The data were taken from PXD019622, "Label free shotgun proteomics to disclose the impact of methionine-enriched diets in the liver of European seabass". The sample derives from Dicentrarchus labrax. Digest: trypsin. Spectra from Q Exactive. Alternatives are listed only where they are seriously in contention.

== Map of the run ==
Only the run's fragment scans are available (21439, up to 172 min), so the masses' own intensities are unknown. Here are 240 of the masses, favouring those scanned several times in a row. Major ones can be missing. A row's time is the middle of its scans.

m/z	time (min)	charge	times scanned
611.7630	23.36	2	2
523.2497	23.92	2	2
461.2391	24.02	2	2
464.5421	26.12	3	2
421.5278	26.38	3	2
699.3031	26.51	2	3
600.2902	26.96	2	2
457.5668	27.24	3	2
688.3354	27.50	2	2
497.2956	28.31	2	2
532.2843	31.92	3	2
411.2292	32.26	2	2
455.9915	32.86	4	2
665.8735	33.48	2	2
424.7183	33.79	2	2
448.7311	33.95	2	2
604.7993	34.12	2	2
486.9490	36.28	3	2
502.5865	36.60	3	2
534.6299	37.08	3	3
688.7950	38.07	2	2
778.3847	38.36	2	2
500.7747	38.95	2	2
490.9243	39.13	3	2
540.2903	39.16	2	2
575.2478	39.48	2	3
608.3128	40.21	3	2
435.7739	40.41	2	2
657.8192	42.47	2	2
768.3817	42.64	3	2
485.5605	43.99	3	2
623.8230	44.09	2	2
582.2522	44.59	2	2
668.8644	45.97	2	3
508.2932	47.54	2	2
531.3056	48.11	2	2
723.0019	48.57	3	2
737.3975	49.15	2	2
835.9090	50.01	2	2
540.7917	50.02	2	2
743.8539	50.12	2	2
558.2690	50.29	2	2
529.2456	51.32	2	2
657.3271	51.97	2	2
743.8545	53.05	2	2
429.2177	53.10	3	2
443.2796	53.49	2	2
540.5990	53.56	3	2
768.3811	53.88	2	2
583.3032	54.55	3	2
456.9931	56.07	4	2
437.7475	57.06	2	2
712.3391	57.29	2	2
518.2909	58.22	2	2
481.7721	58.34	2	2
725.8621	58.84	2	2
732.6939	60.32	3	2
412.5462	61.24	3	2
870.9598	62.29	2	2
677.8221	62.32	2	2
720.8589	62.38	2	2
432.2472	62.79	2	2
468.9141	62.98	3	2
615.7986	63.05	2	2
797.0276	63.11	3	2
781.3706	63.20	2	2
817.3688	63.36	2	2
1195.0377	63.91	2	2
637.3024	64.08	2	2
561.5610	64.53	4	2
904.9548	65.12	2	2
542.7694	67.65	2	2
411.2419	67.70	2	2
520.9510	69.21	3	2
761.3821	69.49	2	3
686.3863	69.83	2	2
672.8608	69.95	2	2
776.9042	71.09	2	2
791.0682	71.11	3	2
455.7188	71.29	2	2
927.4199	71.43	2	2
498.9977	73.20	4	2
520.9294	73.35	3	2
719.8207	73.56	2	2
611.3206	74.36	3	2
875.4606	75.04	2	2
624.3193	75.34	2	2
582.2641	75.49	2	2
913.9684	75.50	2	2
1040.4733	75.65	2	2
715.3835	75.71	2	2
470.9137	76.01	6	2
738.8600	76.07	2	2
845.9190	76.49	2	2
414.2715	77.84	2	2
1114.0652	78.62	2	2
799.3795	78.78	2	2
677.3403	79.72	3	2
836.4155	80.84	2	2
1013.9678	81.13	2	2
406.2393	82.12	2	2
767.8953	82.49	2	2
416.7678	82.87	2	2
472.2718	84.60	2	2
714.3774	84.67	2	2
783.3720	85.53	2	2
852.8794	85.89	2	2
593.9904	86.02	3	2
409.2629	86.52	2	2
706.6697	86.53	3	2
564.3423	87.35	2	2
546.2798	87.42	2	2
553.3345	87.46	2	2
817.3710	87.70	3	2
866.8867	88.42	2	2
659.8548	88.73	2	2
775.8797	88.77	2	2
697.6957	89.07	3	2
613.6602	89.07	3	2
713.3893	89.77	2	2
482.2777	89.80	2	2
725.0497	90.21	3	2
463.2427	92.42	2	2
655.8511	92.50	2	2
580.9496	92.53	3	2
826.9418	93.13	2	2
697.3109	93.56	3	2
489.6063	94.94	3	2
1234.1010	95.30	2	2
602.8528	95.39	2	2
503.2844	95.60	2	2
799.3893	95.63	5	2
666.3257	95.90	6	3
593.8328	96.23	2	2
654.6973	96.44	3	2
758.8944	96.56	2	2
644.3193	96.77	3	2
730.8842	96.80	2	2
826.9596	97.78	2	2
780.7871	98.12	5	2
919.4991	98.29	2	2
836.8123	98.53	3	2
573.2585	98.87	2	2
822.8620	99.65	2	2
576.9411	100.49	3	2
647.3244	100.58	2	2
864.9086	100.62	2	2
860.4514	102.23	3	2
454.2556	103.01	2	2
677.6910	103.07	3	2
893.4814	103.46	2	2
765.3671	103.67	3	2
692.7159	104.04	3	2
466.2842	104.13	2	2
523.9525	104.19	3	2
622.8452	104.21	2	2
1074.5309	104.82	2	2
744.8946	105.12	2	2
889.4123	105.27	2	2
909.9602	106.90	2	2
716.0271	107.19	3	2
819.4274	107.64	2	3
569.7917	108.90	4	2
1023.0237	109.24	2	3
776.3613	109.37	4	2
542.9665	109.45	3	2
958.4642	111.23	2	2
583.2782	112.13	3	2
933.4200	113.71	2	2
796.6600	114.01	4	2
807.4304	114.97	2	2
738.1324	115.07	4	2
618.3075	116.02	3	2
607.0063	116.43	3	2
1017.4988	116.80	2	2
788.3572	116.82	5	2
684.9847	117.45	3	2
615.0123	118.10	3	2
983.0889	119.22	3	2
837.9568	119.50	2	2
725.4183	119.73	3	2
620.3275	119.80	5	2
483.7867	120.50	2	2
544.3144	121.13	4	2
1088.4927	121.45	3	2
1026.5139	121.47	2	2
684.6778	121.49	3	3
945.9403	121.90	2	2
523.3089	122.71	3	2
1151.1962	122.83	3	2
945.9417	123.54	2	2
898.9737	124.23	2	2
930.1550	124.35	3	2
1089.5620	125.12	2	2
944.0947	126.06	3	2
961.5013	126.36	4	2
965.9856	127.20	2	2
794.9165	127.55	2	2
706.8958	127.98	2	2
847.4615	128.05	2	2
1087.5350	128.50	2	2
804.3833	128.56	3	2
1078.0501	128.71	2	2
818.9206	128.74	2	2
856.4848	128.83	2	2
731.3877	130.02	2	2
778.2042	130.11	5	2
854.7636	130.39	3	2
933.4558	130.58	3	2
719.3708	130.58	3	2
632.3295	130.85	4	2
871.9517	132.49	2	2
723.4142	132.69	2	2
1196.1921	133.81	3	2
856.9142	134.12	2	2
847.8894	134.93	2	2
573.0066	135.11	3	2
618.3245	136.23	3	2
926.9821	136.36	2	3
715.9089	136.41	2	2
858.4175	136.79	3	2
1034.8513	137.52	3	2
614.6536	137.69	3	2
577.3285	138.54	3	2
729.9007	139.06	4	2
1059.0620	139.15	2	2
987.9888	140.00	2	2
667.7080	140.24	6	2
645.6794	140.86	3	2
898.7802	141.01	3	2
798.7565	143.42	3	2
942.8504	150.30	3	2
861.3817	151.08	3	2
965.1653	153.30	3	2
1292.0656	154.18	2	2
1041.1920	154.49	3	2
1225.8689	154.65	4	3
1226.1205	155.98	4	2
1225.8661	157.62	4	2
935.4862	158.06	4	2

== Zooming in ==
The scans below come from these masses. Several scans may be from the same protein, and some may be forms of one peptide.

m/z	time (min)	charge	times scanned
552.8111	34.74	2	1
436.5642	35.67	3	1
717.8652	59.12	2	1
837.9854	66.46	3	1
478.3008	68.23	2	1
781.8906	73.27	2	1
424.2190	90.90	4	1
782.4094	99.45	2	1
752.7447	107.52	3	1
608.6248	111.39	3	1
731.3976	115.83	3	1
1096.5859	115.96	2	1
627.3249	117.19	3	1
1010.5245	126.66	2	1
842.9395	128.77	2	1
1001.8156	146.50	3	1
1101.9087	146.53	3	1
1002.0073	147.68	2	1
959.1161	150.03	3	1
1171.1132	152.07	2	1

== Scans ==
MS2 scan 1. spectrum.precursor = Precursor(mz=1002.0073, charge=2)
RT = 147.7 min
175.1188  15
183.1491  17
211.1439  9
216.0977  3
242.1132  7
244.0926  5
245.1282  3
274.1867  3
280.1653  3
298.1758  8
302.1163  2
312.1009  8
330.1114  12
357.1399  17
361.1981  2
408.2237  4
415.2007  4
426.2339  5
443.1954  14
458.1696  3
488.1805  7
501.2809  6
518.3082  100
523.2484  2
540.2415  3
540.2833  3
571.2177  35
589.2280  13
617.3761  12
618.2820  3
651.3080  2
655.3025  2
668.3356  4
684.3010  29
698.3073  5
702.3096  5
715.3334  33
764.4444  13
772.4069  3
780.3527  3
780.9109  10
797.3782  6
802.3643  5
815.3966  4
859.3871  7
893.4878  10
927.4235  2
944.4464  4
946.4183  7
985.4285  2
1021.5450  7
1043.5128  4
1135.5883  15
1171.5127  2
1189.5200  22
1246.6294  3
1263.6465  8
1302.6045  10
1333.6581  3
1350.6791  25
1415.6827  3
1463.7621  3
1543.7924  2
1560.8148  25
Shortlist:
* C(+39.99)SVLPLSQNQEFVPFVR [70%]
Annotated peaks:
175.1188  15 [y1]
183.1491  17 [internal LP-CO]
211.1439  9 [internal LP]
216.0977  3 [internal SQ]
242.1132  7 [?]
244.0926  5 [?]
245.1282  3 [internal PF]
274.1867  3 [y2]
280.1653  3 [internal PLS-H2O]
298.1758  8 [internal PLS]
302.1163  2 [a3]
312.1009  8 [b3-H2O]
330.1114  12 [b3]
357.1399  17 [?]
361.1981  2 [?]
408.2237  4 [?]
415.2007  4 [a4]
426.2339  5 [internal PLSQ]
443.1954  14 [b4]
458.1696  3 [?]
488.1805  7 [?]
501.2809  6 [y4-NH3]
518.3082  100 [y4]
523.2484  2 [?]
540.2415  3 [?]
540.2833  3 [?]
571.2177  35 [?]
589.2280  13 [?]
617.3761  12 [y5]
618.2820  3 [?]
651.3080  2 [?]
655.3025  2 [?]
668.3356  4 [internal PLSQNQ]
684.3010  29 [?]
698.3073  5 [?]
702.3096  5 [?]
715.3334  33 [?]
764.4444  13 [y6]
772.4069  3 [?]
780.3527  3 [?]
780.9109  10 [y13^2+]
797.3782  6 [?]
802.3643  5 [?]
815.3966  4 [?]
859.3871  7 [?]
893.4878  10 [y7]
927.4235  2 [?]
944.4464  4 [?]
946.4183  7 [?]
985.4285  2 [?]
1021.5450  7 [y8]
1043.5128  4 [?]
1135.5883  15 [y9]
1171.5127  2 [?]
1189.5200  22 [?]
1246.6294  3 [y10-NH3]
1263.6465  8 [y10]
1302.6045  10 [?]
1333.6581  3 [y11-NH3]
1350.6791  25 [y11]
1415.6827  3 [?]
1463.7621  3 [y12]
1543.7924  2 [y13-NH3]
1560.8148  25 [y13]

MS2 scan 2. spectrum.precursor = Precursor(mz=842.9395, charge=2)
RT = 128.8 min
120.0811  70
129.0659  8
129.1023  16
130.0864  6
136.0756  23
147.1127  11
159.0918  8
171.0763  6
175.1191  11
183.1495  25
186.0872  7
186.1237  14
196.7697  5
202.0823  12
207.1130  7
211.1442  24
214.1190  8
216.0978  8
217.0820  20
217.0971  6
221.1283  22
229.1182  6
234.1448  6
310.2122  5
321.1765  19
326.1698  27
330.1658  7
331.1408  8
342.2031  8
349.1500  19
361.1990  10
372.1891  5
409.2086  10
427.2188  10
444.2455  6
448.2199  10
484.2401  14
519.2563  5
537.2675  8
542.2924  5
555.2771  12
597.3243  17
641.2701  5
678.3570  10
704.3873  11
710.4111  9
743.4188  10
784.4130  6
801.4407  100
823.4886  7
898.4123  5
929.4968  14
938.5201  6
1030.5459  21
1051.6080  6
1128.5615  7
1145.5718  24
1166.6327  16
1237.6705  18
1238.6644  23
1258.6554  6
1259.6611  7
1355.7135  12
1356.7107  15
Shortlist:
* FSNVADLDIILYSSK [99%]
Annotated peaks:
120.0811  70 [immonium F]
129.0659  8 [?]
129.1023  16 [y1-H2O]
130.0864  6 [y1-NH3]
136.0756  23 [immonium Y]
147.1127  11 [y1]
159.0918  8 [?]
171.0763  6 [?]
175.1191  11 [?]
183.1495  25 [?]
186.0872  7 [?]
186.1237  14 [?]
196.7697  5 [?]
202.0823  12 [?]
207.1130  7 [a2]
211.1442  24 [?]
214.1190  8 [?]
216.0978  8 [?]
217.0820  20 [?]
217.0971  6 [b2-H2O]
221.1283  22 [?]
229.1182  6 [?]
234.1448  6 [y2]
310.2122  5 [?]
321.1765  19 [y3]
326.1698  27 [?]
330.1658  7 [?]
331.1408  8 [b3-H2O]
342.2031  8 [internal LDI]
349.1500  19 [b3]
361.1990  10 [?]
372.1891  5 [internal SNVA]
409.2086  10 [?]
427.2188  10 [?]
444.2455  6 [?]
448.2199  10 [b4]
484.2401  14 [y4]
519.2563  5 [b5]
537.2675  8 [?]
542.2924  5 [?]
555.2771  12 [?]
597.3243  17 [y5]
641.2701  5 [?]
678.3570  10 [?]
704.3873  11 [?]
710.4111  9 [y6]
743.4188  10 [?]
784.4130  6 [?]
801.4407  100 [?]
823.4886  7 [y7]
898.4123  5 [?]
929.4968  14 [?]
938.5201  6 [y8]
1030.5459  21 [?]
1051.6080  6 [y9]
1128.5615  7 [?]
1145.5718  24 [?]
1166.6327  16 [y10]
1237.6705  18 [y11]
1238.6644  23 [y11 13C]
1258.6554  6 [?]
1259.6611  7 [?]
1355.7135  12 [?]
1356.7107  15 [?]

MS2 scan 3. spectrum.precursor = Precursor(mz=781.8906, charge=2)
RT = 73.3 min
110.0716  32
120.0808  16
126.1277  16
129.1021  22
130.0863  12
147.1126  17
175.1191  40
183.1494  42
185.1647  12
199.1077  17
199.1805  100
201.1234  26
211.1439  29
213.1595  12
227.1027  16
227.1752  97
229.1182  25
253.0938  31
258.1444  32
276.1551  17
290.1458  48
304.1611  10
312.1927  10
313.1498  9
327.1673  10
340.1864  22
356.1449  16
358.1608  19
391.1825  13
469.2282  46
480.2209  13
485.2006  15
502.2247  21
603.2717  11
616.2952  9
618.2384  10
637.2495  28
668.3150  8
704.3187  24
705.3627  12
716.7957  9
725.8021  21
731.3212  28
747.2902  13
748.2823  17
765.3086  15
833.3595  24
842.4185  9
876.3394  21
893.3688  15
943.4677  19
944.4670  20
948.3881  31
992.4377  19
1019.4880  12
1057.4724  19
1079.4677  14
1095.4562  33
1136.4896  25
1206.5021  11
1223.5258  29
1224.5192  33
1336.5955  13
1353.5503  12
Shortlist:
* LLLSGSVQQMDDEK [99%]
Annotated peaks:
110.0716  32 [?]
120.0808  16 [?]
126.1277  16 [?]
129.1021  22 [y1-H2O]
130.0863  12 [y1-NH3]
147.1126  17 [y1]
175.1191  40 [?]
183.1494  42 [?]
185.1647  12 [?]
199.1077  17 [?]
199.1805  100 [a2]
201.1234  26 [?]
211.1439  29 [?]
213.1595  12 [?]
227.1027  16 [?]
227.1752  97 [b2]
229.1182  25 [?]
253.0938  31 [?]
258.1444  32 [y2-H2O]
276.1551  17 [y2]
290.1458  48 [?]
304.1611  10 [?]
312.1927  10 [?]
313.1498  9 [?]
327.1673  10 [?]
340.1864  22 [?]
356.1449  16 [?]
358.1608  19 [?]
391.1825  13 [y3]
469.2282  46 [?]
480.2209  13 [?]
485.2006  15 [?]
502.2247  21 [?]
603.2717  11 [?]
616.2952  9 [?]
618.2384  10 [?]
637.2495  28 [y5]
668.3150  8 [?]
704.3187  24 [?]
705.3627  12 [?]
716.7957  9 [?]
725.8021  21 [?]
731.3212  28 [?]
747.2902  13 [?]
748.2823  17 [y6-NH3]
765.3086  15 [y6]
833.3595  24 [?]
842.4185  9 [?]
876.3394  21 [y7-NH3]
893.3688  15 [y7]
943.4677  19 [?]
944.4670  20 [?]
948.3881  31 [?]
992.4377  19 [y8]
1019.4880  12 [?]
1057.4724  19 [?]
1079.4677  14 [y9]
1095.4562  33 [?]
1136.4896  25 [y10]
1206.5021  11 [y11-NH3]
1223.5258  29 [y11]
1224.5192  33 [y11 13C]
1336.5955  13 [y12]
1353.5503  12 [?]

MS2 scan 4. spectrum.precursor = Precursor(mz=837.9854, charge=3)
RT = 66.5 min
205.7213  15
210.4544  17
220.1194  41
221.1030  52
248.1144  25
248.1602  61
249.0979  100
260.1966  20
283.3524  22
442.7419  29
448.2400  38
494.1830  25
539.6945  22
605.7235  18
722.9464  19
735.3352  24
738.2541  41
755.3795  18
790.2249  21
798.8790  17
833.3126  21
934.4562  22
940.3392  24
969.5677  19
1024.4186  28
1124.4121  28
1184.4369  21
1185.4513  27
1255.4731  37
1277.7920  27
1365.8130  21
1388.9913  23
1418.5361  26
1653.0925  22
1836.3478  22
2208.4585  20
Shortlist:
* QHMDNEMAHYAC(+57.02)DC(+57.02)WDAETK [90%]
Annotated peaks:
205.7213  15 [?]
210.4544  17 [?]
220.1194  41 [?]
221.1030  52 [?]
248.1144  25 [b2-H2O]
248.1602  61 [y2]
249.0979  100 [b2-NH3]
260.1966  20 [?]
283.3524  22 [?]
442.7419  29 [?]
448.2400  38 [y4]
494.1830  25 [b4-H2O]
539.6945  22 [?]
605.7235  18 [?]
722.9464  19 [?]
735.3352  24 [?]
738.2541  41 [b6-NH3]
755.3795  18 [?]
790.2249  21 [?]
798.8790  17 [?]
833.3126  21 [?]
934.4562  22 [?]
940.3392  24 [?]
969.5677  19 [?]
1024.4186  28 [?]
1124.4121  28 [?]
1184.4369  21 [y9]
1185.4513  27 [?]
1255.4731  37 [y10]
1277.7920  27 [?]
1365.8130  21 [?]
1388.9913  23 [?]
1418.5361  26 [y11]
1653.0925  22 [?]
1836.3478  22 [?]
2208.4585  20 [?]

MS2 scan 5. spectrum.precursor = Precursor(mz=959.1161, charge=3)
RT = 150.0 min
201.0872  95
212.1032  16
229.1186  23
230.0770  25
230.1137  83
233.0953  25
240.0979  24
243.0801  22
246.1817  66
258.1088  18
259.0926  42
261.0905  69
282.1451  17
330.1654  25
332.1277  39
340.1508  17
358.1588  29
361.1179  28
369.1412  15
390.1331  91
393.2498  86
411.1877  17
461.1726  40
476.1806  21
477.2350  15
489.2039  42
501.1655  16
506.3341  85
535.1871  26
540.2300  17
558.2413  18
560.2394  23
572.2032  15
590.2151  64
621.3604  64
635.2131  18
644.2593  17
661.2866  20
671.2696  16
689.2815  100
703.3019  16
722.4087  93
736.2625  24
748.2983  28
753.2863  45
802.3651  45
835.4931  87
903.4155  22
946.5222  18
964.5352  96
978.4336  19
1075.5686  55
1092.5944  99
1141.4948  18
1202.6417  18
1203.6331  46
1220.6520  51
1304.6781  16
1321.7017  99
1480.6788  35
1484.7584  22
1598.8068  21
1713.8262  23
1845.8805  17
Shortlist:
* AEMEEVITQMDNYTQQELTDLFVK [99%]
Annotated peaks:
201.0872  95 [b2]
212.1032  16 [internal TQ-H2O]
229.1186  23 [internal EV]
230.0770  25 [internal DN]
230.1137  83 [internal TQ]
233.0953  25 [internal EM-CO]
240.0979  24 [internal QE-H2O]
243.0801  22 [internal EM-H2O]
246.1817  66 [y2]
258.1088  18 [internal QE]
259.0926  42 [internal EE]
261.0905  69 [internal EM]
282.1451  17 [?]
330.1654  25 [internal LTD]
332.1277  39 [b3]
340.1508  17 [internal EEV-H2O]
358.1588  29 [internal EEV]
361.1179  28 [internal MDN]
369.1412  15 [?]
390.1331  91 [internal EME]
393.2498  86 [y3]
411.1877  17 [?]
461.1726  40 [b4]
476.1806  21 [internal TQMD]
477.2350  15 [internal TDLF]
489.2039  42 [internal MEEV]
501.1655  16 [?]
506.3341  85 [y4]
535.1871  26 [?]
540.2300  17 [?]
558.2413  18 [?]
560.2394  23 [?]
572.2032  15 [b5-H2O]
590.2151  64 [b5]
621.3604  64 [y5]
635.2131  18 [?]
644.2593  17 [?]
661.2866  20 [a6]
671.2696  16 [b6-H2O]
689.2815  100 [b6]
703.3019  16 [?]
722.4087  93 [y6]
736.2625  24 [?]
748.2983  28 [?]
753.2863  45 [?]
802.3651  45 [b7]
835.4931  87 [y7]
903.4155  22 [b8]
946.5222  18 [y8-H2O]
964.5352  96 [y8]
978.4336  19 [?]
1075.5686  55 [y9-NH3]
1092.5944  99 [y9]
1141.4948  18 [?]
1202.6417  18 [y10-H2O]
1203.6331  46 [y10-NH3]
1220.6520  51 [y10]
1304.6781  16 [y11-NH3]
1321.7017  99 [y11]
1480.6788  35 [?]
1484.7584  22 [y12]
1598.8068  21 [y13]
1713.8262  23 [y14]
1845.8805  17 [?]

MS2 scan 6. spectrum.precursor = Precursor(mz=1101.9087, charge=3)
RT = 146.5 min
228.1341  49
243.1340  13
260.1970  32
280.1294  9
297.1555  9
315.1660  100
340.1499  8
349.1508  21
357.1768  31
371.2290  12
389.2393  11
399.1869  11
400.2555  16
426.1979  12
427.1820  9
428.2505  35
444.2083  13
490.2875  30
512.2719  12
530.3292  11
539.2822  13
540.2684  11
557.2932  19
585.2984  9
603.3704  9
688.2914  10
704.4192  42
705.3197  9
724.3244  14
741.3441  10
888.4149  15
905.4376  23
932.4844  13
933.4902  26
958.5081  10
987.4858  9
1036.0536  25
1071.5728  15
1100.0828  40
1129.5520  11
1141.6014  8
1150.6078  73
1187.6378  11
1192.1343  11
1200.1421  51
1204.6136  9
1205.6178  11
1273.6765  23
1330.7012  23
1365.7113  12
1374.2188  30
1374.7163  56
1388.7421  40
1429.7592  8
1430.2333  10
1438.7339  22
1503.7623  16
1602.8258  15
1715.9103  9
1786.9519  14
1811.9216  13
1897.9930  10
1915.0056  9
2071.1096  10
Shortlist:
* SLNLESNFVTGAGVQALVDALRDNDTLTEIK [99%]
Annotated peaks:
228.1341  49 [internal LN]
243.1340  13 [internal LE]
260.1970  32 [y2]
280.1294  9 [?]
297.1555  9 [b3-H2O]
315.1660  100 [b3]
340.1499  8 [?]
349.1508  21 [internal SNF]
357.1768  31 [internal NLE]
371.2290  12 [y3-H2O]
389.2393  11 [y3]
399.1869  11 [?]
400.2555  16 [a4]
426.1979  12 [?]
427.1820  9 [?]
428.2505  35 [b4]
444.2083  13 [internal NLES]
490.2875  30 [y4]
512.2719  12 [?]
530.3292  11 [?]
539.2822  13 [b5-H2O]
540.2684  11 [b5-NH3]
557.2932  19 [b5]
585.2984  9 [?]
603.3704  9 [y5]
688.2914  10 [?]
704.4192  42 [y6]
705.3197  9 [?]
724.3244  14 [?]
741.3441  10 [b7-NH3]
888.4149  15 [b8-NH3]
905.4376  23 [b8]
932.4844  13 [?]
933.4902  26 [y8]
958.5081  10 [?]
987.4858  9 [b9-NH3]
1036.0536  25 [y19^2+]
1071.5728  15 [y20^2+]
1100.0828  40 [y21^2+]
1129.5520  11 [?]
1141.6014  8 [y22-H2O^2+]
1150.6078  73 [y22^2+]
1187.6378  11 [?]
1192.1343  11 [?]
1200.1421  51 [y23^2+]
1204.6136  9 [y10]
1205.6178  11 [y10 13C]
1273.6765  23 [y24^2+]
1330.7012  23 [y25^2+]
1365.7113  12 [y26-NH3^2+]
1374.2188  30 [y26^2+]
1374.7163  56 [y26^2+ 13C]
1388.7421  40 [y12]
1429.7592  8 [?]
1430.2333  10 [y27-NH3^2+]
1438.7339  22 [y27^2+]
1503.7623  16 [y13]
1602.8258  15 [y14]
1715.9103  9 [y15]
1786.9519  14 [y16]
1811.9216  13 [?]
1897.9930  10 [?]
1915.0056  9 [y17]
2071.1096  10 [y19]

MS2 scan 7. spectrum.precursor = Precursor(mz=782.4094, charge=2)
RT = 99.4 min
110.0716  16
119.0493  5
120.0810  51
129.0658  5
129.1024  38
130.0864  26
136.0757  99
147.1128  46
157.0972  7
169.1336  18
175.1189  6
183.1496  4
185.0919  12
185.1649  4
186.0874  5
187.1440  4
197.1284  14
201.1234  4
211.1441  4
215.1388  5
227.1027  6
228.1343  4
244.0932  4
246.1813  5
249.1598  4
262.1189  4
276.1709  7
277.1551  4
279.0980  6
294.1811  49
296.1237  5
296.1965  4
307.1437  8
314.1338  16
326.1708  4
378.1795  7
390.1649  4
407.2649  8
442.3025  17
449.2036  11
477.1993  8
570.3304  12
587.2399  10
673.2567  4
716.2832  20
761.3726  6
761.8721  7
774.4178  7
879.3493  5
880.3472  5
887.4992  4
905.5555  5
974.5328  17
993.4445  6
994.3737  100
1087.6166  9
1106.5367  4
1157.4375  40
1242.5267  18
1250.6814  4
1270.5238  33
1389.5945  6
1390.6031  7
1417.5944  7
Shortlist:
* SPEYISLSNMPVVK [99%]
Annotated peaks:
110.0716  16 [?]
119.0493  5 [?]
120.0810  51 [?]
129.0658  5 [?]
129.1024  38 [y1-H2O]
130.0864  26 [y1-NH3]
136.0757  99 [immonium Y]
147.1128  46 [y1]
157.0972  7 [a2]
169.1336  18 [?]
175.1189  6 [?]
183.1496  4 [?]
185.0919  12 [b2]
185.1649  4 [?]
186.0874  5 [?]
187.1440  4 [?]
197.1284  14 [?]
201.1234  4 [?]
211.1441  4 [?]
215.1388  5 [?]
227.1027  6 [?]
228.1343  4 [?]
244.0932  4 [?]
246.1813  5 [y2]
249.1598  4 [?]
262.1189  4 [?]
276.1709  7 [?]
277.1551  4 [?]
279.0980  6 [?]
294.1811  49 [?]
296.1237  5 [b3-H2O]
296.1965  4 [internal PVV]
307.1437  8 [?]
314.1338  16 [b3]
326.1708  4 [?]
378.1795  7 [?]
390.1649  4 [internal PEY]
407.2649  8 [?]
442.3025  17 [y4]
449.2036  11 [a4]
477.1993  8 [b4]
570.3304  12 [?]
587.2399  10 [?]
673.2567  4 [?]
716.2832  20 [?]
761.3726  6 [?]
761.8721  7 [?]
774.4178  7 [y7]
879.3493  5 [?]
880.3472  5 [?]
887.4992  4 [y8]
905.5555  5 [?]
974.5328  17 [y9]
993.4445  6 [?]
994.3737  100 [?]
1087.6166  9 [y10]
1106.5367  4 [?]
1157.4375  40 [?]
1242.5267  18 [?]
1250.6814  4 [y11]
1270.5238  33 [?]
1389.5945  6 [?]
1390.6031  7 [?]
1417.5944  7 [?]

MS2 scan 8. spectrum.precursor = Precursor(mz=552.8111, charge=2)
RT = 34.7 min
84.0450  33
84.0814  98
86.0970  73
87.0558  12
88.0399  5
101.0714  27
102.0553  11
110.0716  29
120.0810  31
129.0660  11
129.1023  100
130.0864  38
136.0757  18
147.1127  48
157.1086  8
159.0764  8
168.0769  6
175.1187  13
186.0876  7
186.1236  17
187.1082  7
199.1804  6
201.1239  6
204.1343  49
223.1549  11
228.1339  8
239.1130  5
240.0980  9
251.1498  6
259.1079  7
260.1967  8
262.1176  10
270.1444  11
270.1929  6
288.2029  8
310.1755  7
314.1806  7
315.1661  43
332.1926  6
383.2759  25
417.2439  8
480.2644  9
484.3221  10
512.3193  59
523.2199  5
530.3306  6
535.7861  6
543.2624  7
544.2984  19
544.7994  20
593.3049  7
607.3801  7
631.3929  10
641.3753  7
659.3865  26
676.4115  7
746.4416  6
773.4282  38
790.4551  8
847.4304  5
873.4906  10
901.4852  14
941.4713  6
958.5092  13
Shortlist:
* RLLEFNQGK [99%]
Annotated peaks:
84.0450  33 [immonium E-H2O]
84.0814  98 [immonium K-NH3]
86.0970  73 [immonium L/I]
87.0558  12 [immonium N]
88.0399  5 [?]
101.0714  27 [immonium Q]
102.0553  11 [immonium E]
110.0716  29 [?]
120.0810  31 [immonium F]
129.0660  11 [?]
129.1023  100 [y1-H2O]
130.0864  38 [y1-NH3]
136.0757  18 [?]
147.1127  48 [y1]
157.1086  8 [?]
159.0764  8 [?]
168.0769  6 [?]
175.1187  13 [?]
186.0876  7 [internal QG]
186.1236  17 [y2-H2O]
187.1082  7 [y2-NH3]
199.1804  6 [?]
201.1239  6 [?]
204.1343  49 [y2]
223.1549  11 [?]
228.1339  8 [?]
239.1130  5 [?]
240.0980  9 [?]
251.1498  6 [?]
259.1079  7 [?]
260.1967  8 [?]
262.1176  10 [internal FN]
270.1444  11 [?]
270.1929  6 [b2]
288.2029  8 [?]
310.1755  7 [?]
314.1806  7 [y3-H2O]
315.1661  43 [y3-NH3]
332.1926  6 [y3]
383.2759  25 [b3]
417.2439  8 [?]
480.2644  9 [?]
484.3221  10 [a4]
512.3193  59 [b4]
523.2199  5 [?]
530.3306  6 [?]
535.7861  6 [?]
543.2624  7 [?]
544.2984  19 [prec-NH3^2+]
544.7994  20 [prec-NH3^2+ 13C]
593.3049  7 [y5]
607.3801  7 [?]
631.3929  10 [a5]
641.3753  7 [b5-H2O]
659.3865  26 [b5]
676.4115  7 [?]
746.4416  6 [?]
773.4282  38 [b6]
790.4551  8 [?]
847.4304  5 [?]
873.4906  10 [a7]
901.4852  14 [b7]
941.4713  6 [?]
958.5092  13 [b8]

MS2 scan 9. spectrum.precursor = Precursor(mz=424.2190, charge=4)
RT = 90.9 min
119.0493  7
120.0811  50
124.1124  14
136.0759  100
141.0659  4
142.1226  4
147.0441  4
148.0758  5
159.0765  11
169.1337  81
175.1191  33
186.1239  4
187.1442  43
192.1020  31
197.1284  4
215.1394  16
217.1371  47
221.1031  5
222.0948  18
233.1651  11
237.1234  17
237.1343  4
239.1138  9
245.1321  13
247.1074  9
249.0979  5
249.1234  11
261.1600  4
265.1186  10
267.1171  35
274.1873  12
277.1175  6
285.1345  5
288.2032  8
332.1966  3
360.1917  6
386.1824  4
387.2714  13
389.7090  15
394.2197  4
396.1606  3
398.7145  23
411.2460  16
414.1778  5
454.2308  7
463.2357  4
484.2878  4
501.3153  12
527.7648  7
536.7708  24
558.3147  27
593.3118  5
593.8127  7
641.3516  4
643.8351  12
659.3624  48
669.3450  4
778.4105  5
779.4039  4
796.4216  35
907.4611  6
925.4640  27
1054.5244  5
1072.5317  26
Shortlist:
* IMYTIFEHTFHVR [99%]
Annotated peaks:
119.0493  7 [?]
120.0811  50 [immonium F]
124.1124  14 [?]
136.0759  100 [immonium Y]
141.0659  4 [?]
142.1226  4 [?]
147.0441  4 [?]
148.0758  5 [?]
159.0765  11 [?]
169.1337  81 [?]
175.1191  33 [y1]
186.1239  4 [?]
187.1442  43 [internal TI-CO]
192.1020  31 [?]
197.1284  4 [internal TI-H2O]
215.1394  16 [internal TI]
217.1371  47 [a2]
221.1031  5 [internal HT-H2O]
222.0948  18 [?]
233.1651  11 [internal IF-CO]
237.1234  17 [internal YT-CO]
237.1343  4 [internal HV]
239.1138  9 [internal HT]
245.1321  13 [b2]
247.1074  9 [internal YT-H2O]
249.0979  5 [?]
249.1234  11 [internal TF]
261.1600  4 [internal IF]
265.1186  10 [internal YT]
267.1171  35 [?]
274.1873  12 [y2]
277.1175  6 [internal FE]
285.1345  5 [internal FH]
288.2032  8 [?]
332.1966  3 [?]
360.1917  6 [?]
386.1824  4 [internal HTF]
387.2714  13 [?]
389.7090  15 [y6-H2O^2+]
394.2197  4 [y3-NH3]
396.1606  3 [internal MYT]
398.7145  23 [y6^2+]
411.2460  16 [y3]
414.1778  5 [internal FEH]
454.2308  7 [y7-H2O^2+]
463.2357  4 [y7^2+]
484.2878  4 [?]
501.3153  12 [?]
527.7648  7 [y8-H2O^2+]
536.7708  24 [y8^2+]
558.3147  27 [y4]
593.3118  5 [y9^2+]
593.8127  7 [?]
641.3516  4 [y5-H2O]
643.8351  12 [y10^2+]
659.3624  48 [y5]
669.3450  4 [?]
778.4105  5 [y6-H2O]
779.4039  4 [?]
796.4216  35 [y6]
907.4611  6 [y7-H2O]
925.4640  27 [y7]
1054.5244  5 [y8-H2O]
1072.5317  26 [y8]

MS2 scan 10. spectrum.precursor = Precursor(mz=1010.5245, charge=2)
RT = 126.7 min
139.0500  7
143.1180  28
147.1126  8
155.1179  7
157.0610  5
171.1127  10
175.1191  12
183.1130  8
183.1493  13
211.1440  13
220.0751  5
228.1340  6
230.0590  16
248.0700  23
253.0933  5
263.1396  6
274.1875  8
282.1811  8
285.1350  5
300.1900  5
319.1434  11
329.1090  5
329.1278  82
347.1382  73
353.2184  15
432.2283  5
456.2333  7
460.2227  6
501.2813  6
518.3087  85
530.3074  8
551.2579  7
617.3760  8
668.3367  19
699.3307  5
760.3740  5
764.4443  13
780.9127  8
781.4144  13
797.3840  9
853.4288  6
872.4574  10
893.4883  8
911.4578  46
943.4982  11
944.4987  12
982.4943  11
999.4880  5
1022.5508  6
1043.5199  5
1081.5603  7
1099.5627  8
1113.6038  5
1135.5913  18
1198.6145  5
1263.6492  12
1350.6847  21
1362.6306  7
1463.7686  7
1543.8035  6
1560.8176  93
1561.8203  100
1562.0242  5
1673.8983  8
Shortlist:
* C(+57.02)SVLPLSQNQEFVPFVR [99%]
Annotated peaks:
139.0500  7 [?]
143.1180  28 [?]
147.1126  8 [?]
155.1179  7 [?]
157.0610  5 [?]
171.1127  10 [?]
175.1191  12 [y1]
183.1130  8 [?]
183.1493  13 [internal LP-CO]
211.1440  13 [internal LP]
220.0751  5 [a2]
228.1340  6 [?]
230.0590  16 [b2-H2O]
248.0700  23 [b2]
253.0933  5 [?]
263.1396  6 [?]
274.1875  8 [y2]
282.1811  8 [internal SVL-H2O]
285.1350  5 [?]
300.1900  5 [internal SVL]
319.1434  11 [a3]
329.1090  5 [?]
329.1278  82 [b3-H2O]
347.1382  73 [b3]
353.2184  15 [?]
432.2283  5 [a4]
456.2333  7 [?]
460.2227  6 [b4]
501.2813  6 [y4-NH3]
518.3087  85 [y4]
530.3074  8 [?]
551.2579  7 [?]
617.3760  8 [y5]
668.3367  19 [internal PLSQNQ]
699.3307  5 [?]
760.3740  5 [?]
764.4443  13 [y6]
780.9127  8 [y13^2+]
781.4144  13 [y13^2+ 13C]
797.3840  9 [?]
853.4288  6 [?]
872.4574  10 [?]
893.4883  8 [y7]
911.4578  46 [?]
943.4982  11 [?]
944.4987  12 [?]
982.4943  11 [?]
999.4880  5 [b9]
1022.5508  6 [?]
1043.5199  5 [?]
1081.5603  7 [?]
1099.5627  8 [?]
1113.6038  5 [?]
1135.5913  18 [y9]
1198.6145  5 [?]
1263.6492  12 [y10]
1350.6847  21 [y11]
1362.6306  7 [?]
1463.7686  7 [y12]
1543.8035  6 [y13-NH3]
1560.8176  93 [y13]
1561.8203  100 [y13 13C]
1562.0242  5 [?]
1673.8983  8 [y14]

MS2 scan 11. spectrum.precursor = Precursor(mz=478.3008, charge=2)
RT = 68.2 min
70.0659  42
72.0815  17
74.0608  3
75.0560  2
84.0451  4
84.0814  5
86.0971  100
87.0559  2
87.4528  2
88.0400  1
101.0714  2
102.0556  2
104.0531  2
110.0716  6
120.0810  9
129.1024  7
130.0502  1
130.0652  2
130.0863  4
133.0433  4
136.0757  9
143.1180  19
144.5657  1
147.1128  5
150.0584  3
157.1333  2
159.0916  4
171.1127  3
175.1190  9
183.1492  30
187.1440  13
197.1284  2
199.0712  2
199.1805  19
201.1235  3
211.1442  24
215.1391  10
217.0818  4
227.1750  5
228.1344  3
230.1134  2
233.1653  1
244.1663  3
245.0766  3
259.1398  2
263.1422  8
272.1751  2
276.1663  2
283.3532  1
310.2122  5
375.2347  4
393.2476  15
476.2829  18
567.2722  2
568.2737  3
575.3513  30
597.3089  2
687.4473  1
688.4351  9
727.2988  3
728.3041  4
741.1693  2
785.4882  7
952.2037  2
Shortlist:
* GIPLVTVTR [99%]
Annotated peaks:
70.0659  42 [immonium P]
72.0815  17 [immonium V]
74.0608  3 [immonium T]
75.0560  2 [?]
84.0451  4 [?]
84.0814  5 [?]
86.0971  100 [immonium L/I]
87.0559  2 [?]
87.4528  2 [?]
88.0400  1 [?]
101.0714  2 [?]
102.0556  2 [?]
104.0531  2 [?]
110.0716  6 [?]
120.0810  9 [?]
129.1024  7 [?]
130.0502  1 [?]
130.0652  2 [?]
130.0863  4 [?]
133.0433  4 [?]
136.0757  9 [?]
143.1180  19 [a2]
144.5657  1 [?]
147.1128  5 [?]
150.0584  3 [?]
157.1333  2 [?]
159.0916  4 [?]
171.1127  3 [b2]
175.1190  9 [y1]
183.1492  30 [internal IP-CO]
187.1440  13 [?]
197.1284  2 [?]
199.0712  2 [?]
199.1805  19 [?]
201.1235  3 [internal VT]
211.1442  24 [internal IP]
215.1391  10 [?]
217.0818  4 [?]
227.1750  5 [?]
228.1344  3 [?]
230.1134  2 [?]
233.1653  1 [?]
244.1663  3 [?]
245.0766  3 [?]
259.1398  2 [y2-NH3]
263.1422  8 [?]
272.1751  2 [?]
276.1663  2 [y2]
283.3532  1 [?]
310.2122  5 [internal PLV]
375.2347  4 [y3]
393.2476  15 [y7^2+]
476.2829  18 [y4]
567.2722  2 [?]
568.2737  3 [?]
575.3513  30 [y5]
597.3089  2 [?]
687.4473  1 [?]
688.4351  9 [y6]
727.2988  3 [?]
728.3041  4 [?]
741.1693  2 [?]
785.4882  7 [y7]
952.2037  2 [?]

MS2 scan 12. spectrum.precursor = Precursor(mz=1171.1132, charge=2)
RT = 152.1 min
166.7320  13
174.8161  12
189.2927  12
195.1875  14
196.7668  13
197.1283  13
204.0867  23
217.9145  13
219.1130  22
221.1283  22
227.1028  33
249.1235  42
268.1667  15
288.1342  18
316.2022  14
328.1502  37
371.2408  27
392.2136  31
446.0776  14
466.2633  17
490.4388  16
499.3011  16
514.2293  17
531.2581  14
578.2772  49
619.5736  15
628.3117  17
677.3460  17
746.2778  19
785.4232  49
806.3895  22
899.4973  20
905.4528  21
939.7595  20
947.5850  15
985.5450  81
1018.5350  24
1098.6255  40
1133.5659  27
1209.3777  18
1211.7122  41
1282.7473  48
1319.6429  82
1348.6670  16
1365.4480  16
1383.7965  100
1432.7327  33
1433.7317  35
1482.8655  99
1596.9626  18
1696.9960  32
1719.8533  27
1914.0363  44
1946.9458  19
Shortlist:
* DGPSAGC(+57.02)TIVTALLSLATNQPVR [99%]
Annotated peaks:
166.7320  13 [?]
174.8161  12 [?]
189.2927  12 [?]
195.1875  14 [?]
196.7668  13 [?]
197.1283  13 [?]
204.0867  23 [?]
217.9145  13 [?]
219.1130  22 [?]
221.1283  22 [?]
227.1028  33 [?]
249.1235  42 [?]
268.1667  15 [?]
288.1342  18 [?]
316.2022  14 [?]
328.1502  37 [?]
371.2408  27 [y3]
392.2136  31 [?]
446.0776  14 [?]
466.2633  17 [?]
490.4388  16 [?]
499.3011  16 [y4]
514.2293  17 [?]
531.2581  14 [?]
578.2772  49 [?]
619.5736  15 [?]
628.3117  17 [?]
677.3460  17 [?]
746.2778  19 [b8]
785.4232  49 [y7]
806.3895  22 [?]
899.4973  20 [?]
905.4528  21 [?]
939.7595  20 [?]
947.5850  15 [?]
985.5450  81 [y9]
1018.5350  24 [?]
1098.6255  40 [y10]
1133.5659  27 [?]
1209.3777  18 [?]
1211.7122  41 [y11]
1282.7473  48 [y12]
1319.6429  82 [?]
1348.6670  16 [?]
1365.4480  16 [?]
1383.7965  100 [y13]
1432.7327  33 [?]
1433.7317  35 [?]
1482.8655  99 [y14]
1596.9626  18 [?]
1696.9960  32 [y16]
1719.8533  27 [?]
1914.0363  44 [y18]
1946.9458  19 [?]
Looks chimeric with: TFFPETWIWDLVEVGESGTK, charge 2, m/z 1171.07; its peaks: 249.1235 b2, 392.2136 y4, 578.2772 y6, 677.3460 y7, 806.3895 y8, 905.4528 y9, 1133.5659 y11, 1319.6429 y12, 1432.7327 y13, 1719.8533 y15

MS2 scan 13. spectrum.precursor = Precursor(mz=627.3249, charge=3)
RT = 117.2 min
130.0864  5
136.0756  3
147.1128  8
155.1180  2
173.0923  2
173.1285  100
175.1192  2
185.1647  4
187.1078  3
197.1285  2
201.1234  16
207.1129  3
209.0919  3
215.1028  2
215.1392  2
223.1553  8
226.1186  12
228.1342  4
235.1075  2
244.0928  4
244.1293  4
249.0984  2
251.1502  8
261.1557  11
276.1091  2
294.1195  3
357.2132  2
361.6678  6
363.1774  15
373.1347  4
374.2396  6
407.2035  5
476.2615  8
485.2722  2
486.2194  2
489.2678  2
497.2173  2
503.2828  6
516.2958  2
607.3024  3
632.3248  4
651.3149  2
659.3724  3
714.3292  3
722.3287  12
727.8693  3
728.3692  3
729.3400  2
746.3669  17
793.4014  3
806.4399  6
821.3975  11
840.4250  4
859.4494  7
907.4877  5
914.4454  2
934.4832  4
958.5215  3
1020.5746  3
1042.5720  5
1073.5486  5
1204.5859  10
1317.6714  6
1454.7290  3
Shortlist:
* TVPQHIMDVINEELNK [99%]
Annotated peaks:
130.0864  5 [y1-NH3]
136.0756  3 [?]
147.1128  8 [y1]
155.1180  2 [?]
173.0923  2 [?]
173.1285  100 [a2]
175.1192  2 [?]
185.1647  4 [?]
187.1078  3 [internal DV-CO]
197.1285  2 [internal VP]
201.1234  16 [b2]
207.1129  3 [?]
209.0919  3 [?]
215.1028  2 [internal DV]
215.1392  2 [?]
223.1553  8 [internal HI-CO]
226.1186  12 [internal PQ]
228.1342  4 [internal IN]
235.1075  2 [?]
244.0928  4 [internal NE]
244.1293  4 [y2-NH3]
249.0984  2 [?]
251.1502  8 [internal HI]
261.1557  11 [y2]
276.1091  2 [?]
294.1195  3 [?]
357.2132  2 [y3-NH3]
361.6678  6 [?]
363.1774  15 [internal PQH]
373.1347  4 [internal NEE]
374.2396  6 [y3]
407.2035  5 [?]
476.2615  8 [internal PQHI]
485.2722  2 [y4-H2O]
486.2194  2 [internal INEE]
489.2678  2 [?]
497.2173  2 [internal HIMD]
503.2828  6 [y4]
516.2958  2 [?]
607.3024  3 [internal PQHIM]
632.3248  4 [y5]
651.3149  2 [?]
659.3724  3 [?]
714.3292  3 [?]
722.3287  12 [internal PQHIMD]
727.8693  3 [y12^2+]
728.3692  3 [y12^2+ 13C]
729.3400  2 [y6-NH3]
746.3669  17 [y6]
793.4014  3 [?]
806.4399  6 [?]
821.3975  11 [?]
840.4250  4 [y14^2+]
859.4494  7 [y7]
907.4877  5 [?]
914.4454  2 [?]
934.4832  4 [?]
958.5215  3 [y8]
1020.5746  3 [?]
1042.5720  5 [?]
1073.5486  5 [y9]
1204.5859  10 [y10]
1317.6714  6 [y11]
1454.7290  3 [y12]

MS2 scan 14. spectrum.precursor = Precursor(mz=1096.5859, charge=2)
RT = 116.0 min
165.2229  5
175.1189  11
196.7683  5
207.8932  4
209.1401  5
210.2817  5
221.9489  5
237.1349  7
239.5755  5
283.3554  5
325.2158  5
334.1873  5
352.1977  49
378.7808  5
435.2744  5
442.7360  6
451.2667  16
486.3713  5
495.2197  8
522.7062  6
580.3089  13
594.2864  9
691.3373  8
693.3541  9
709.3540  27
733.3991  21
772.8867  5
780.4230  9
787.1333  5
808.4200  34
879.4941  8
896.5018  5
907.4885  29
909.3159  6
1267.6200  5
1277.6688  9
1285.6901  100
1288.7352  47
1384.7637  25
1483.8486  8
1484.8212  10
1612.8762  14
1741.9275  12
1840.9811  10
Shortlist:
* TLHVEEVVPNVIEPSFGIGR [90%]
Annotated peaks:
165.2229  5 [?]
175.1189  11 [y1]
196.7683  5 [?]
207.8932  4 [?]
209.1401  5 [internal HV-CO]
210.2817  5 [?]
221.9489  5 [?]
237.1349  7 [internal HV]
239.5755  5 [?]
283.3554  5 [?]
325.2158  5 [?]
334.1873  5 [b3-H2O]
352.1977  49 [b3]
378.7808  5 [?]
435.2744  5 [?]
442.7360  6 [?]
451.2667  16 [b4]
486.3713  5 [?]
495.2197  8 [internal HVEE]
522.7062  6 [?]
580.3089  13 [b5]
594.2864  9 [?]
691.3373  8 [b6-H2O]
693.3541  9 [?]
709.3540  27 [b6]
733.3991  21 [y7]
772.8867  5 [?]
780.4230  9 [a7]
787.1333  5 [?]
808.4200  34 [b7]
879.4941  8 [a8]
896.5018  5 [?]
907.4885  29 [b8]
909.3159  6 [?]
1267.6200  5 [?]
1277.6688  9 [?]
1285.6901  100 [y12]
1288.7352  47 [?]
1384.7637  25 [y13]
1483.8486  8 [?]
1484.8212  10 [?]
1612.8762  14 [y15]
1741.9275  12 [y16]
1840.9811  10 [y17]

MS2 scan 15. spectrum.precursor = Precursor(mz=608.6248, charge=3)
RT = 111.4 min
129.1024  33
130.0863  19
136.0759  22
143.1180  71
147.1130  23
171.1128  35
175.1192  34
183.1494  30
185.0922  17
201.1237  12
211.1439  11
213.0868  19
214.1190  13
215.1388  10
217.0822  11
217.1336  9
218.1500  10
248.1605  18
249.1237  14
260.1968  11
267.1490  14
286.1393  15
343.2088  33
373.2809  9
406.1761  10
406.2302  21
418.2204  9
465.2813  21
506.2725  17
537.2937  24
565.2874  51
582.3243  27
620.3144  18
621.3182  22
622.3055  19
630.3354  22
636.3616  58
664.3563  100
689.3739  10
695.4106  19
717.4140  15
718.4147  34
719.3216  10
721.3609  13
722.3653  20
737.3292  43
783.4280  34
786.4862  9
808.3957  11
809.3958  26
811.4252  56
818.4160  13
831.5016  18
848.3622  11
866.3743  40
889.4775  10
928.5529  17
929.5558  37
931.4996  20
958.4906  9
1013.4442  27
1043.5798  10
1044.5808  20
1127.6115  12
Shortlist:
* RGFGFVFFEDTDSATK [99%]
Annotated peaks:
129.1024  33 [y1-H2O]
130.0863  19 [y1-NH3]
136.0759  22 [?]
143.1180  71 [?]
147.1130  23 [y1]
171.1128  35 [?]
175.1192  34 [?]
183.1494  30 [?]
185.0922  17 [?]
201.1237  12 [?]
211.1439  11 [?]
213.0868  19 [?]
214.1190  13 [?]
215.1388  10 [?]
217.0822  11 [?]
217.1336  9 [?]
218.1500  10 [?]
248.1605  18 [y2]
249.1237  14 [?]
260.1968  11 [?]
267.1490  14 [?]
286.1393  15 [?]
343.2088  33 [?]
373.2809  9 [?]
406.1761  10 [?]
406.2302  21 [y4]
418.2204  9 [b4]
465.2813  21 [?]
506.2725  17 [?]
537.2937  24 [a5]
565.2874  51 [b5]
582.3243  27 [?]
620.3144  18 [?]
621.3182  22 [?]
622.3055  19 [y6]
630.3354  22 [?]
636.3616  58 [a6]
664.3563  100 [b6]
689.3739  10 [?]
695.4106  19 [?]
717.4140  15 [?]
718.4147  34 [?]
719.3216  10 [y7-H2O]
721.3609  13 [?]
722.3653  20 [?]
737.3292  43 [y7]
783.4280  34 [a7]
786.4862  9 [?]
808.3957  11 [?]
809.3958  26 [?]
811.4252  56 [b7]
818.4160  13 [?]
831.5016  18 [?]
848.3622  11 [y8-H2O]
866.3743  40 [y8]
889.4775  10 [?]
928.5529  17 [?]
929.5558  37 [?]
931.4996  20 [?]
958.4906  9 [b8]
1013.4442  27 [y9]
1043.5798  10 [?]
1044.5808  20 [?]
1127.6115  12 [?]

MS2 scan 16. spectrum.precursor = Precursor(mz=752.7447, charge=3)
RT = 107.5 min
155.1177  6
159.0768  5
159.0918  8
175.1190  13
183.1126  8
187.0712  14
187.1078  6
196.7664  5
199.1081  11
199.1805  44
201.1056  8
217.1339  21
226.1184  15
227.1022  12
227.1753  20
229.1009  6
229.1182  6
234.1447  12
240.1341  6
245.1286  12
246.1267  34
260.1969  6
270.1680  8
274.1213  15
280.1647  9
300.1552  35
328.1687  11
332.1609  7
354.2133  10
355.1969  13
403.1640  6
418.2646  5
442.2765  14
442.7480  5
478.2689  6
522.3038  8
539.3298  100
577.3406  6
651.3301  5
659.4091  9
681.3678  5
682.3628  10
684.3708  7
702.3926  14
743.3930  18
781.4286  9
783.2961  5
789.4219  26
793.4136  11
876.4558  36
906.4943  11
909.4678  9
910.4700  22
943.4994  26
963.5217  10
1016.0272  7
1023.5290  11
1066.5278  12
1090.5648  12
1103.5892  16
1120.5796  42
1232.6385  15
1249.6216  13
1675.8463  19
Shortlist: unassigned

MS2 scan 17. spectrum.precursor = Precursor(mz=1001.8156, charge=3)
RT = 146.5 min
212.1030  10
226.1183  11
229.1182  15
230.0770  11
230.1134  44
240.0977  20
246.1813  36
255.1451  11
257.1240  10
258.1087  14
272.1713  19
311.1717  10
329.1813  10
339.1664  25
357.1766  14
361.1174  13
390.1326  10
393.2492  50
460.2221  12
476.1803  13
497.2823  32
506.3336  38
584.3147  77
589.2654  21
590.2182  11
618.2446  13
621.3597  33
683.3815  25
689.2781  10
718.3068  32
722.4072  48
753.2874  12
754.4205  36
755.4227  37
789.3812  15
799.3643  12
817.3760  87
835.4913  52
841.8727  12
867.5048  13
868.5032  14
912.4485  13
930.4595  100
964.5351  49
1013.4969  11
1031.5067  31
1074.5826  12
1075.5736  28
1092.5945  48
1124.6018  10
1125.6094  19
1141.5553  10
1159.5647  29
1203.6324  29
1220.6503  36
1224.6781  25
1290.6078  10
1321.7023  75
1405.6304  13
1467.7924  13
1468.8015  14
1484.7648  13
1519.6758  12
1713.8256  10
Relative to scan 5, this peptide measures about 128.10 Da heavier. The peaks in common include scan 5's y6, y7, y8, y9, y10, y11, y12 and y14. Shifted by that mass: scan 5's b2 to 329.1813 (b3 here), b3 to 460.2221 (b4 here), b4 to 589.2654 (b5 here), b5 to 718.3068 (b6 here), b6 to 817.3760 (b7 here).
Shortlist:
* KAEMEEVITQMDNYTQQELTDLFVK [99%]
Annotated peaks:
212.1030  10 [internal TQ-H2O]
226.1183  11 [?]
229.1182  15 [internal EV]
230.0770  11 [internal DN]
230.1134  44 [internal TQ]
240.0977  20 [internal QE-H2O]
246.1813  36 [y2]
255.1451  11 [?]
257.1240  10 [internal QQ]
258.1087  14 [internal QE]
272.1713  19 [?]
311.1717  10 [b3-H2O]
329.1813  10 [b3]
339.1664  25 [?]
357.1766  14 [?]
361.1174  13 [internal MDN]
390.1326  10 [internal EME]
393.2492  50 [y3]
460.2221  12 [b4]
476.1803  13 [internal TQMD]
497.2823  32 [?]
506.3336  38 [y4]
584.3147  77 [?]
589.2654  21 [b5]
590.2182  11 [?]
618.2446  13 [?]
621.3597  33 [y5]
683.3815  25 [?]
689.2781  10 [?]
718.3068  32 [b6]
722.4072  48 [y6]
753.2874  12 [?]
754.4205  36 [?]
755.4227  37 [?]
789.3812  15 [a7]
799.3643  12 [b7-H2O]
817.3760  87 [b7]
835.4913  52 [y7]
841.8727  12 [b14^2+]
867.5048  13 [?]
868.5032  14 [?]
912.4485  13 [b8-H2O]
930.4595  100 [b8]
964.5351  49 [y8]
1013.4969  11 [b9-H2O]
1031.5067  31 [b9]
1074.5826  12 [y9-H2O]
1075.5736  28 [y9-NH3]
1092.5945  48 [y9]
1124.6018  10 [?]
1125.6094  19 [?]
1141.5553  10 [b10-H2O]
1159.5647  29 [b10]
1203.6324  29 [y10-NH3]
1220.6503  36 [y10]
1224.6781  25 [?]
1290.6078  10 [b11]
1321.7023  75 [y11]
1405.6304  13 [b12]
1467.7924  13 [?]
1468.8015  14 [?]
1484.7648  13 [y12]
1519.6758  12 [b13]
1713.8256  10 [y14]

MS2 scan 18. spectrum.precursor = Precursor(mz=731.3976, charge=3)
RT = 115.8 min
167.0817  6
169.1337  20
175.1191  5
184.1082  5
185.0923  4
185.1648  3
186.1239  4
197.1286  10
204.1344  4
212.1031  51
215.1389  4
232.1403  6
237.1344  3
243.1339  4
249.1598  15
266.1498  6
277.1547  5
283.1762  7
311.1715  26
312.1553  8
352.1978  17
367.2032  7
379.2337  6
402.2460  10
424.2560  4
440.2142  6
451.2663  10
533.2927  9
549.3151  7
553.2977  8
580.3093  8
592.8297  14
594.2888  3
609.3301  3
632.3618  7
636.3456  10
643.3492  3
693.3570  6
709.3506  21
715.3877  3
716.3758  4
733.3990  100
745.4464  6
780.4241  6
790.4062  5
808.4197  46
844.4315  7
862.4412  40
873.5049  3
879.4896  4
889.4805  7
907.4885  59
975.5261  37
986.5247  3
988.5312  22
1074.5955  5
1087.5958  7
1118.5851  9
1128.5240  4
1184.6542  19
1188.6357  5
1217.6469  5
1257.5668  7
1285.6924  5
The same neutral mass as scan 14, in a different charge state and at about the same time. Recurring here: scan 14's b4, b5, b6, b7, b8, y1, y7 and y12.
Shortlist:
* TLHVEEVVPNVIEPSFGIGR [99%]
Annotated peaks:
167.0817  6 [internal PS-H2O]
169.1337  20 [?]
175.1191  5 [y1]
184.1082  5 [internal PN-CO]
185.0923  4 [internal PS]
185.1648  3 [?]
186.1239  4 [?]
197.1286  10 [b2-H2O]
204.1344  4 [?]
212.1031  51 [internal PN]
215.1389  4 [b2]
232.1403  6 [y2]
237.1344  3 [internal HV]
243.1339  4 [internal IE]
249.1598  15 [?]
266.1498  6 [?]
277.1547  5 [?]
283.1762  7 [?]
311.1715  26 [internal VPN]
312.1553  8 [?]
352.1978  17 [b3]
367.2032  7 [y7^2+]
379.2337  6 [?]
402.2460  10 [y4]
424.2560  4 [internal PNVI]
440.2142  6 [?]
451.2663  10 [b4]
533.2927  9 [?]
549.3151  7 [y5]
553.2977  8 [internal PNVIE]
580.3093  8 [b5]
592.8297  14 [?]
594.2888  3 [?]
609.3301  3 [b11^2+]
632.3618  7 [?]
636.3456  10 [y6]
643.3492  3 [y12^2+]
693.3570  6 [?]
709.3506  21 [b6]
715.3877  3 [y7-H2O]
716.3758  4 [y7-NH3]
733.3990  100 [y7]
745.4464  6 [?]
780.4241  6 [a7]
790.4062  5 [b7-H2O]
808.4197  46 [b7]
844.4315  7 [y8-H2O]
862.4412  40 [y8]
873.5049  3 [?]
879.4896  4 [a8]
889.4805  7 [b8-H2O]
907.4885  59 [b8]
975.5261  37 [y9]
986.5247  3 [b9-H2O]
988.5312  22 [?]
1074.5955  5 [y10]
1087.5958  7 [?]
1118.5851  9 [b10]
1128.5240  4 [?]
1184.6542  19 [?]
1188.6357  5 [y11]
1217.6469  5 [b11]
1257.5668  7 [?]
1285.6924  5 [y12]

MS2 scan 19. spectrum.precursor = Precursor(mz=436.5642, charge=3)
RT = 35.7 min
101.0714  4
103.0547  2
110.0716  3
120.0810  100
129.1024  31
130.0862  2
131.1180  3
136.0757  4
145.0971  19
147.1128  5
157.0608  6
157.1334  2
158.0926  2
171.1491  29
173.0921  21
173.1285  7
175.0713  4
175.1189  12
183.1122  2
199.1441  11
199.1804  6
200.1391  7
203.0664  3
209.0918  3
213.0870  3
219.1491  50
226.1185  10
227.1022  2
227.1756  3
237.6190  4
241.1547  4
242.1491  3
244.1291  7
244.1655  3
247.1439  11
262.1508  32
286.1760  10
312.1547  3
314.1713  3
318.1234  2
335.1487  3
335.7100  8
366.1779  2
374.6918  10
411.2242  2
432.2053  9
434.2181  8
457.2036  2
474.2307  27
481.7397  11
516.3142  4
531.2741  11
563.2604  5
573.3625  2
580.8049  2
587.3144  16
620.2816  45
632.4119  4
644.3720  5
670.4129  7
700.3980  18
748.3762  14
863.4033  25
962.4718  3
Shortlist:
* FVVVDKGEVC(+57.02)R [99%]
Annotated peaks:
101.0714  4 [?]
103.0547  2 [?]
110.0716  3 [?]
120.0810  100 [immonium F]
129.1024  31 [?]
130.0862  2 [?]
131.1180  3 [?]
136.0757  4 [?]
145.0971  19 [?]
147.1128  5 [?]
157.0608  6 [?]
157.1334  2 [?]
158.0926  2 [y1-NH3]
171.1491  29 [internal VV-CO]
173.0921  21 [?]
173.1285  7 [?]
175.0713  4 [?]
175.1189  12 [y1]
183.1122  2 [?]
199.1441  11 [internal VV]
199.1804  6 [?]
200.1391  7 [?]
203.0664  3 [?]
209.0918  3 [?]
213.0870  3 [?]
219.1491  50 [a2]
226.1185  10 [?]
227.1022  2 [?]
227.1756  3 [?]
237.6190  4 [?]
241.1547  4 [?]
242.1491  3 [?]
244.1291  7 [internal DK]
244.1655  3 [?]
247.1439  11 [b2]
262.1508  32 [?]
286.1760  10 [?]
312.1547  3 [?]
314.1713  3 [internal VVD]
318.1234  2 [y2-NH3]
335.1487  3 [y2]
335.7100  8 [?]
366.1779  2 [y6-NH3^2+]
374.6918  10 [y6^2+]
411.2242  2 [?]
432.2053  9 [y7^2+]
434.2181  8 [y3]
457.2036  2 [?]
474.2307  27 [?]
481.7397  11 [y8^2+]
516.3142  4 [?]
531.2741  11 [y9^2+]
563.2604  5 [y4]
573.3625  2 [?]
580.8049  2 [y10^2+]
587.3144  16 [?]
620.2816  45 [y5]
632.4119  4 [?]
644.3720  5 [?]
670.4129  7 [?]
700.3980  18 [?]
748.3762  14 [y6]
863.4033  25 [y7]
962.4718  3 [y8]
Looks chimeric with: TAILPDSR, charge 2, m/z 436.75; its peaks: 173.0921 b2, 262.1508 y2, 286.1760 b3, 474.2307 y4, 587.3144 y5, 700.3980 y6

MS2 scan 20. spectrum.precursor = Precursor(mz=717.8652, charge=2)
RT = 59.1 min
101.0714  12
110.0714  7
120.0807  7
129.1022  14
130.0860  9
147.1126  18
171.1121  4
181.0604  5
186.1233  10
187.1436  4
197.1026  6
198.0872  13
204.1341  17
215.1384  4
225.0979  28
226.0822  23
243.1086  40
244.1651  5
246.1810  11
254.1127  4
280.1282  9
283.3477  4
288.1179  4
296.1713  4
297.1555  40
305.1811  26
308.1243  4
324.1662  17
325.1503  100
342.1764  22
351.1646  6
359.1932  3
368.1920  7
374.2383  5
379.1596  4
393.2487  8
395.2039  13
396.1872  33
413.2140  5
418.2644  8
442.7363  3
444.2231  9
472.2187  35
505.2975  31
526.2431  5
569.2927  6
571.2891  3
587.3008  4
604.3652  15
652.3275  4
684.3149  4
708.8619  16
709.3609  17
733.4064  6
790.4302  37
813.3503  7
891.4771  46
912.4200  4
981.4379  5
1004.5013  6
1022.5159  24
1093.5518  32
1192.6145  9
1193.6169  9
Shortlist:
* QNVAMTGEVSLTGK [99%]
Annotated peaks:
101.0714  12 [a1]
110.0714  7 [?]
120.0807  7 [?]
129.1022  14 [y1-H2O]
130.0860  9 [y1-NH3]
147.1126  18 [y1]
171.1121  4 [internal VA]
181.0604  5 [?]
186.1233  10 [y2-H2O]
187.1436  4 [internal LT-CO]
197.1026  6 [?]
198.0872  13 [?]
204.1341  17 [y2]
215.1384  4 [internal LT]
225.0979  28 [b2-H2O]
226.0822  23 [b2-NH3]
243.1086  40 [b2]
244.1651  5 [?]
246.1810  11 [?]
254.1127  4 [?]
280.1282  9 [?]
283.3477  4 [?]
288.1179  4 [internal TGE]
296.1713  4 [?]
297.1555  40 [?]
305.1811  26 [y3]
308.1243  4 [?]
324.1662  17 [b3-H2O]
325.1503  100 [b3-NH3]
342.1764  22 [b3]
351.1646  6 [?]
359.1932  3 [internal SLTG]
368.1920  7 [?]
374.2383  5 [?]
379.1596  4 [?]
393.2487  8 [?]
395.2039  13 [b4-H2O]
396.1872  33 [b4-NH3]
413.2140  5 [b4]
418.2644  8 [y4]
442.7363  3 [?]
444.2231  9 [?]
472.2187  35 [?]
505.2975  31 [y5]
526.2431  5 [b5-H2O]
569.2927  6 [?]
571.2891  3 [?]
587.3008  4 [?]
604.3652  15 [y6]
652.3275  4 [?]
684.3149  4 [b7-H2O]
708.8619  16 [prec-H2O^2+]
709.3609  17 [prec-H2O^2+ 13C]
733.4064  6 [y7]
790.4302  37 [y8]
813.3503  7 [b8-H2O]
891.4771  46 [y9]
912.4200  4 [b9-H2O]
981.4379  5 [?]
1004.5013  6 [y10-H2O]
1022.5159  24 [y10]
1093.5518  32 [y11]
1192.6145  9 [y12]
1193.6169  9 [y12 13C]

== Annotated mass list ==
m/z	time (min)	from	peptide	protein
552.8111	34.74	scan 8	RLLEFNQGK	Glycine--tRNA ligase (A0A8C4FCL3)
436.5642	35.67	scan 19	FVVVDKGEVC(+57.02)R	stbd1
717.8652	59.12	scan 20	QNVAMTGEVSLTGK	LONP1
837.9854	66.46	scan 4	QHMDNEMAHYAC(+57.02)DC(+57.02)WDAETK	Glycine--tRNA ligase (A0A8C4FCL3)
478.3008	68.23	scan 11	GIPLVTVTR	erap2
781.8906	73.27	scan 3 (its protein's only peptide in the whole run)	LLLSGSVQQMDDEK	Mitochondrial nucleoid factor 1 (A0A8C4IAK0) (rests on one peptide)
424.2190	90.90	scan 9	IMYTIFEHTFHVR	Glycine--tRNA ligase (A0A8C4FCL3)
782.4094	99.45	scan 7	SPEYISLSNMPVVK	erap2
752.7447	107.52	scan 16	no label	-
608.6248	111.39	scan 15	RGFGFVFFEDTDSATK	RRM domain-containing protein (A0A8C4DCL0)
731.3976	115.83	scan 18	TLHVEEVVPNVIEPSFGIGR	Glycine--tRNA ligase (A0A8C4FCL3)
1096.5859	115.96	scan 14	TLHVEEVVPNVIEPSFGIGR	Glycine--tRNA ligase (A0A8C4FCL3)
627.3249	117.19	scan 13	TVPQHIMDVINEELNK	LONP1
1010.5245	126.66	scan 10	C(+57.02)SVLPLSQNQEFVPFVR	Glycine--tRNA ligase (A0A8C4FCL3)
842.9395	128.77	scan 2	FSNVADLDIILYSSK	Glycine--tRNA ligase (A0A8C4FCL3)
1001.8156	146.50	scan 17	KAEMEEVITQMDNYTQQELTDLFVK	Glycine--tRNA ligase (A0A8C4FCL3)
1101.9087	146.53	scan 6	SLNLESNFVTGAGVQALVDALRDNDTLTEIK	tmod2
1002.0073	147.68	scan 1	C(+39.99)SVLPLSQNQEFVPFVR (uncertain)	Glycine--tRNA ligase (A0A8C4FCL3), if the peptide is right
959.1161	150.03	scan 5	AEMEEVITQMDNYTQQELTDLFVK	Glycine--tRNA ligase (A0A8C4FCL3)
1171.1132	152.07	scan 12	DGPSAGC(+57.02)TIVTALLSLATNQPVR	LONP1

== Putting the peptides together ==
- Scans 2, 4, 5, 8, 9, 10, 14, 17 and 18: 8 peptides of Glycine--tRNA ligase (A0A8C4FCL3). These scans cover residues 250-274, 324-332, 379-393, 445-464, 581-613 and 633-649 of its 758 residues. Scan 1 may belong here too.
- Scans 7 and 11: 2 peptides of Aminopeptidase (erap2, A0A8C4I539). These scans cover residues 211-224 and 530-538 of its 945 residues.
- Scans 12, 13 and 20: 3 peptides of Lon protease homolog, mitochondrial (LONP1, A0A8P4G4S7). These scans cover residues 483-498 and 905-941 of its 1005 residues.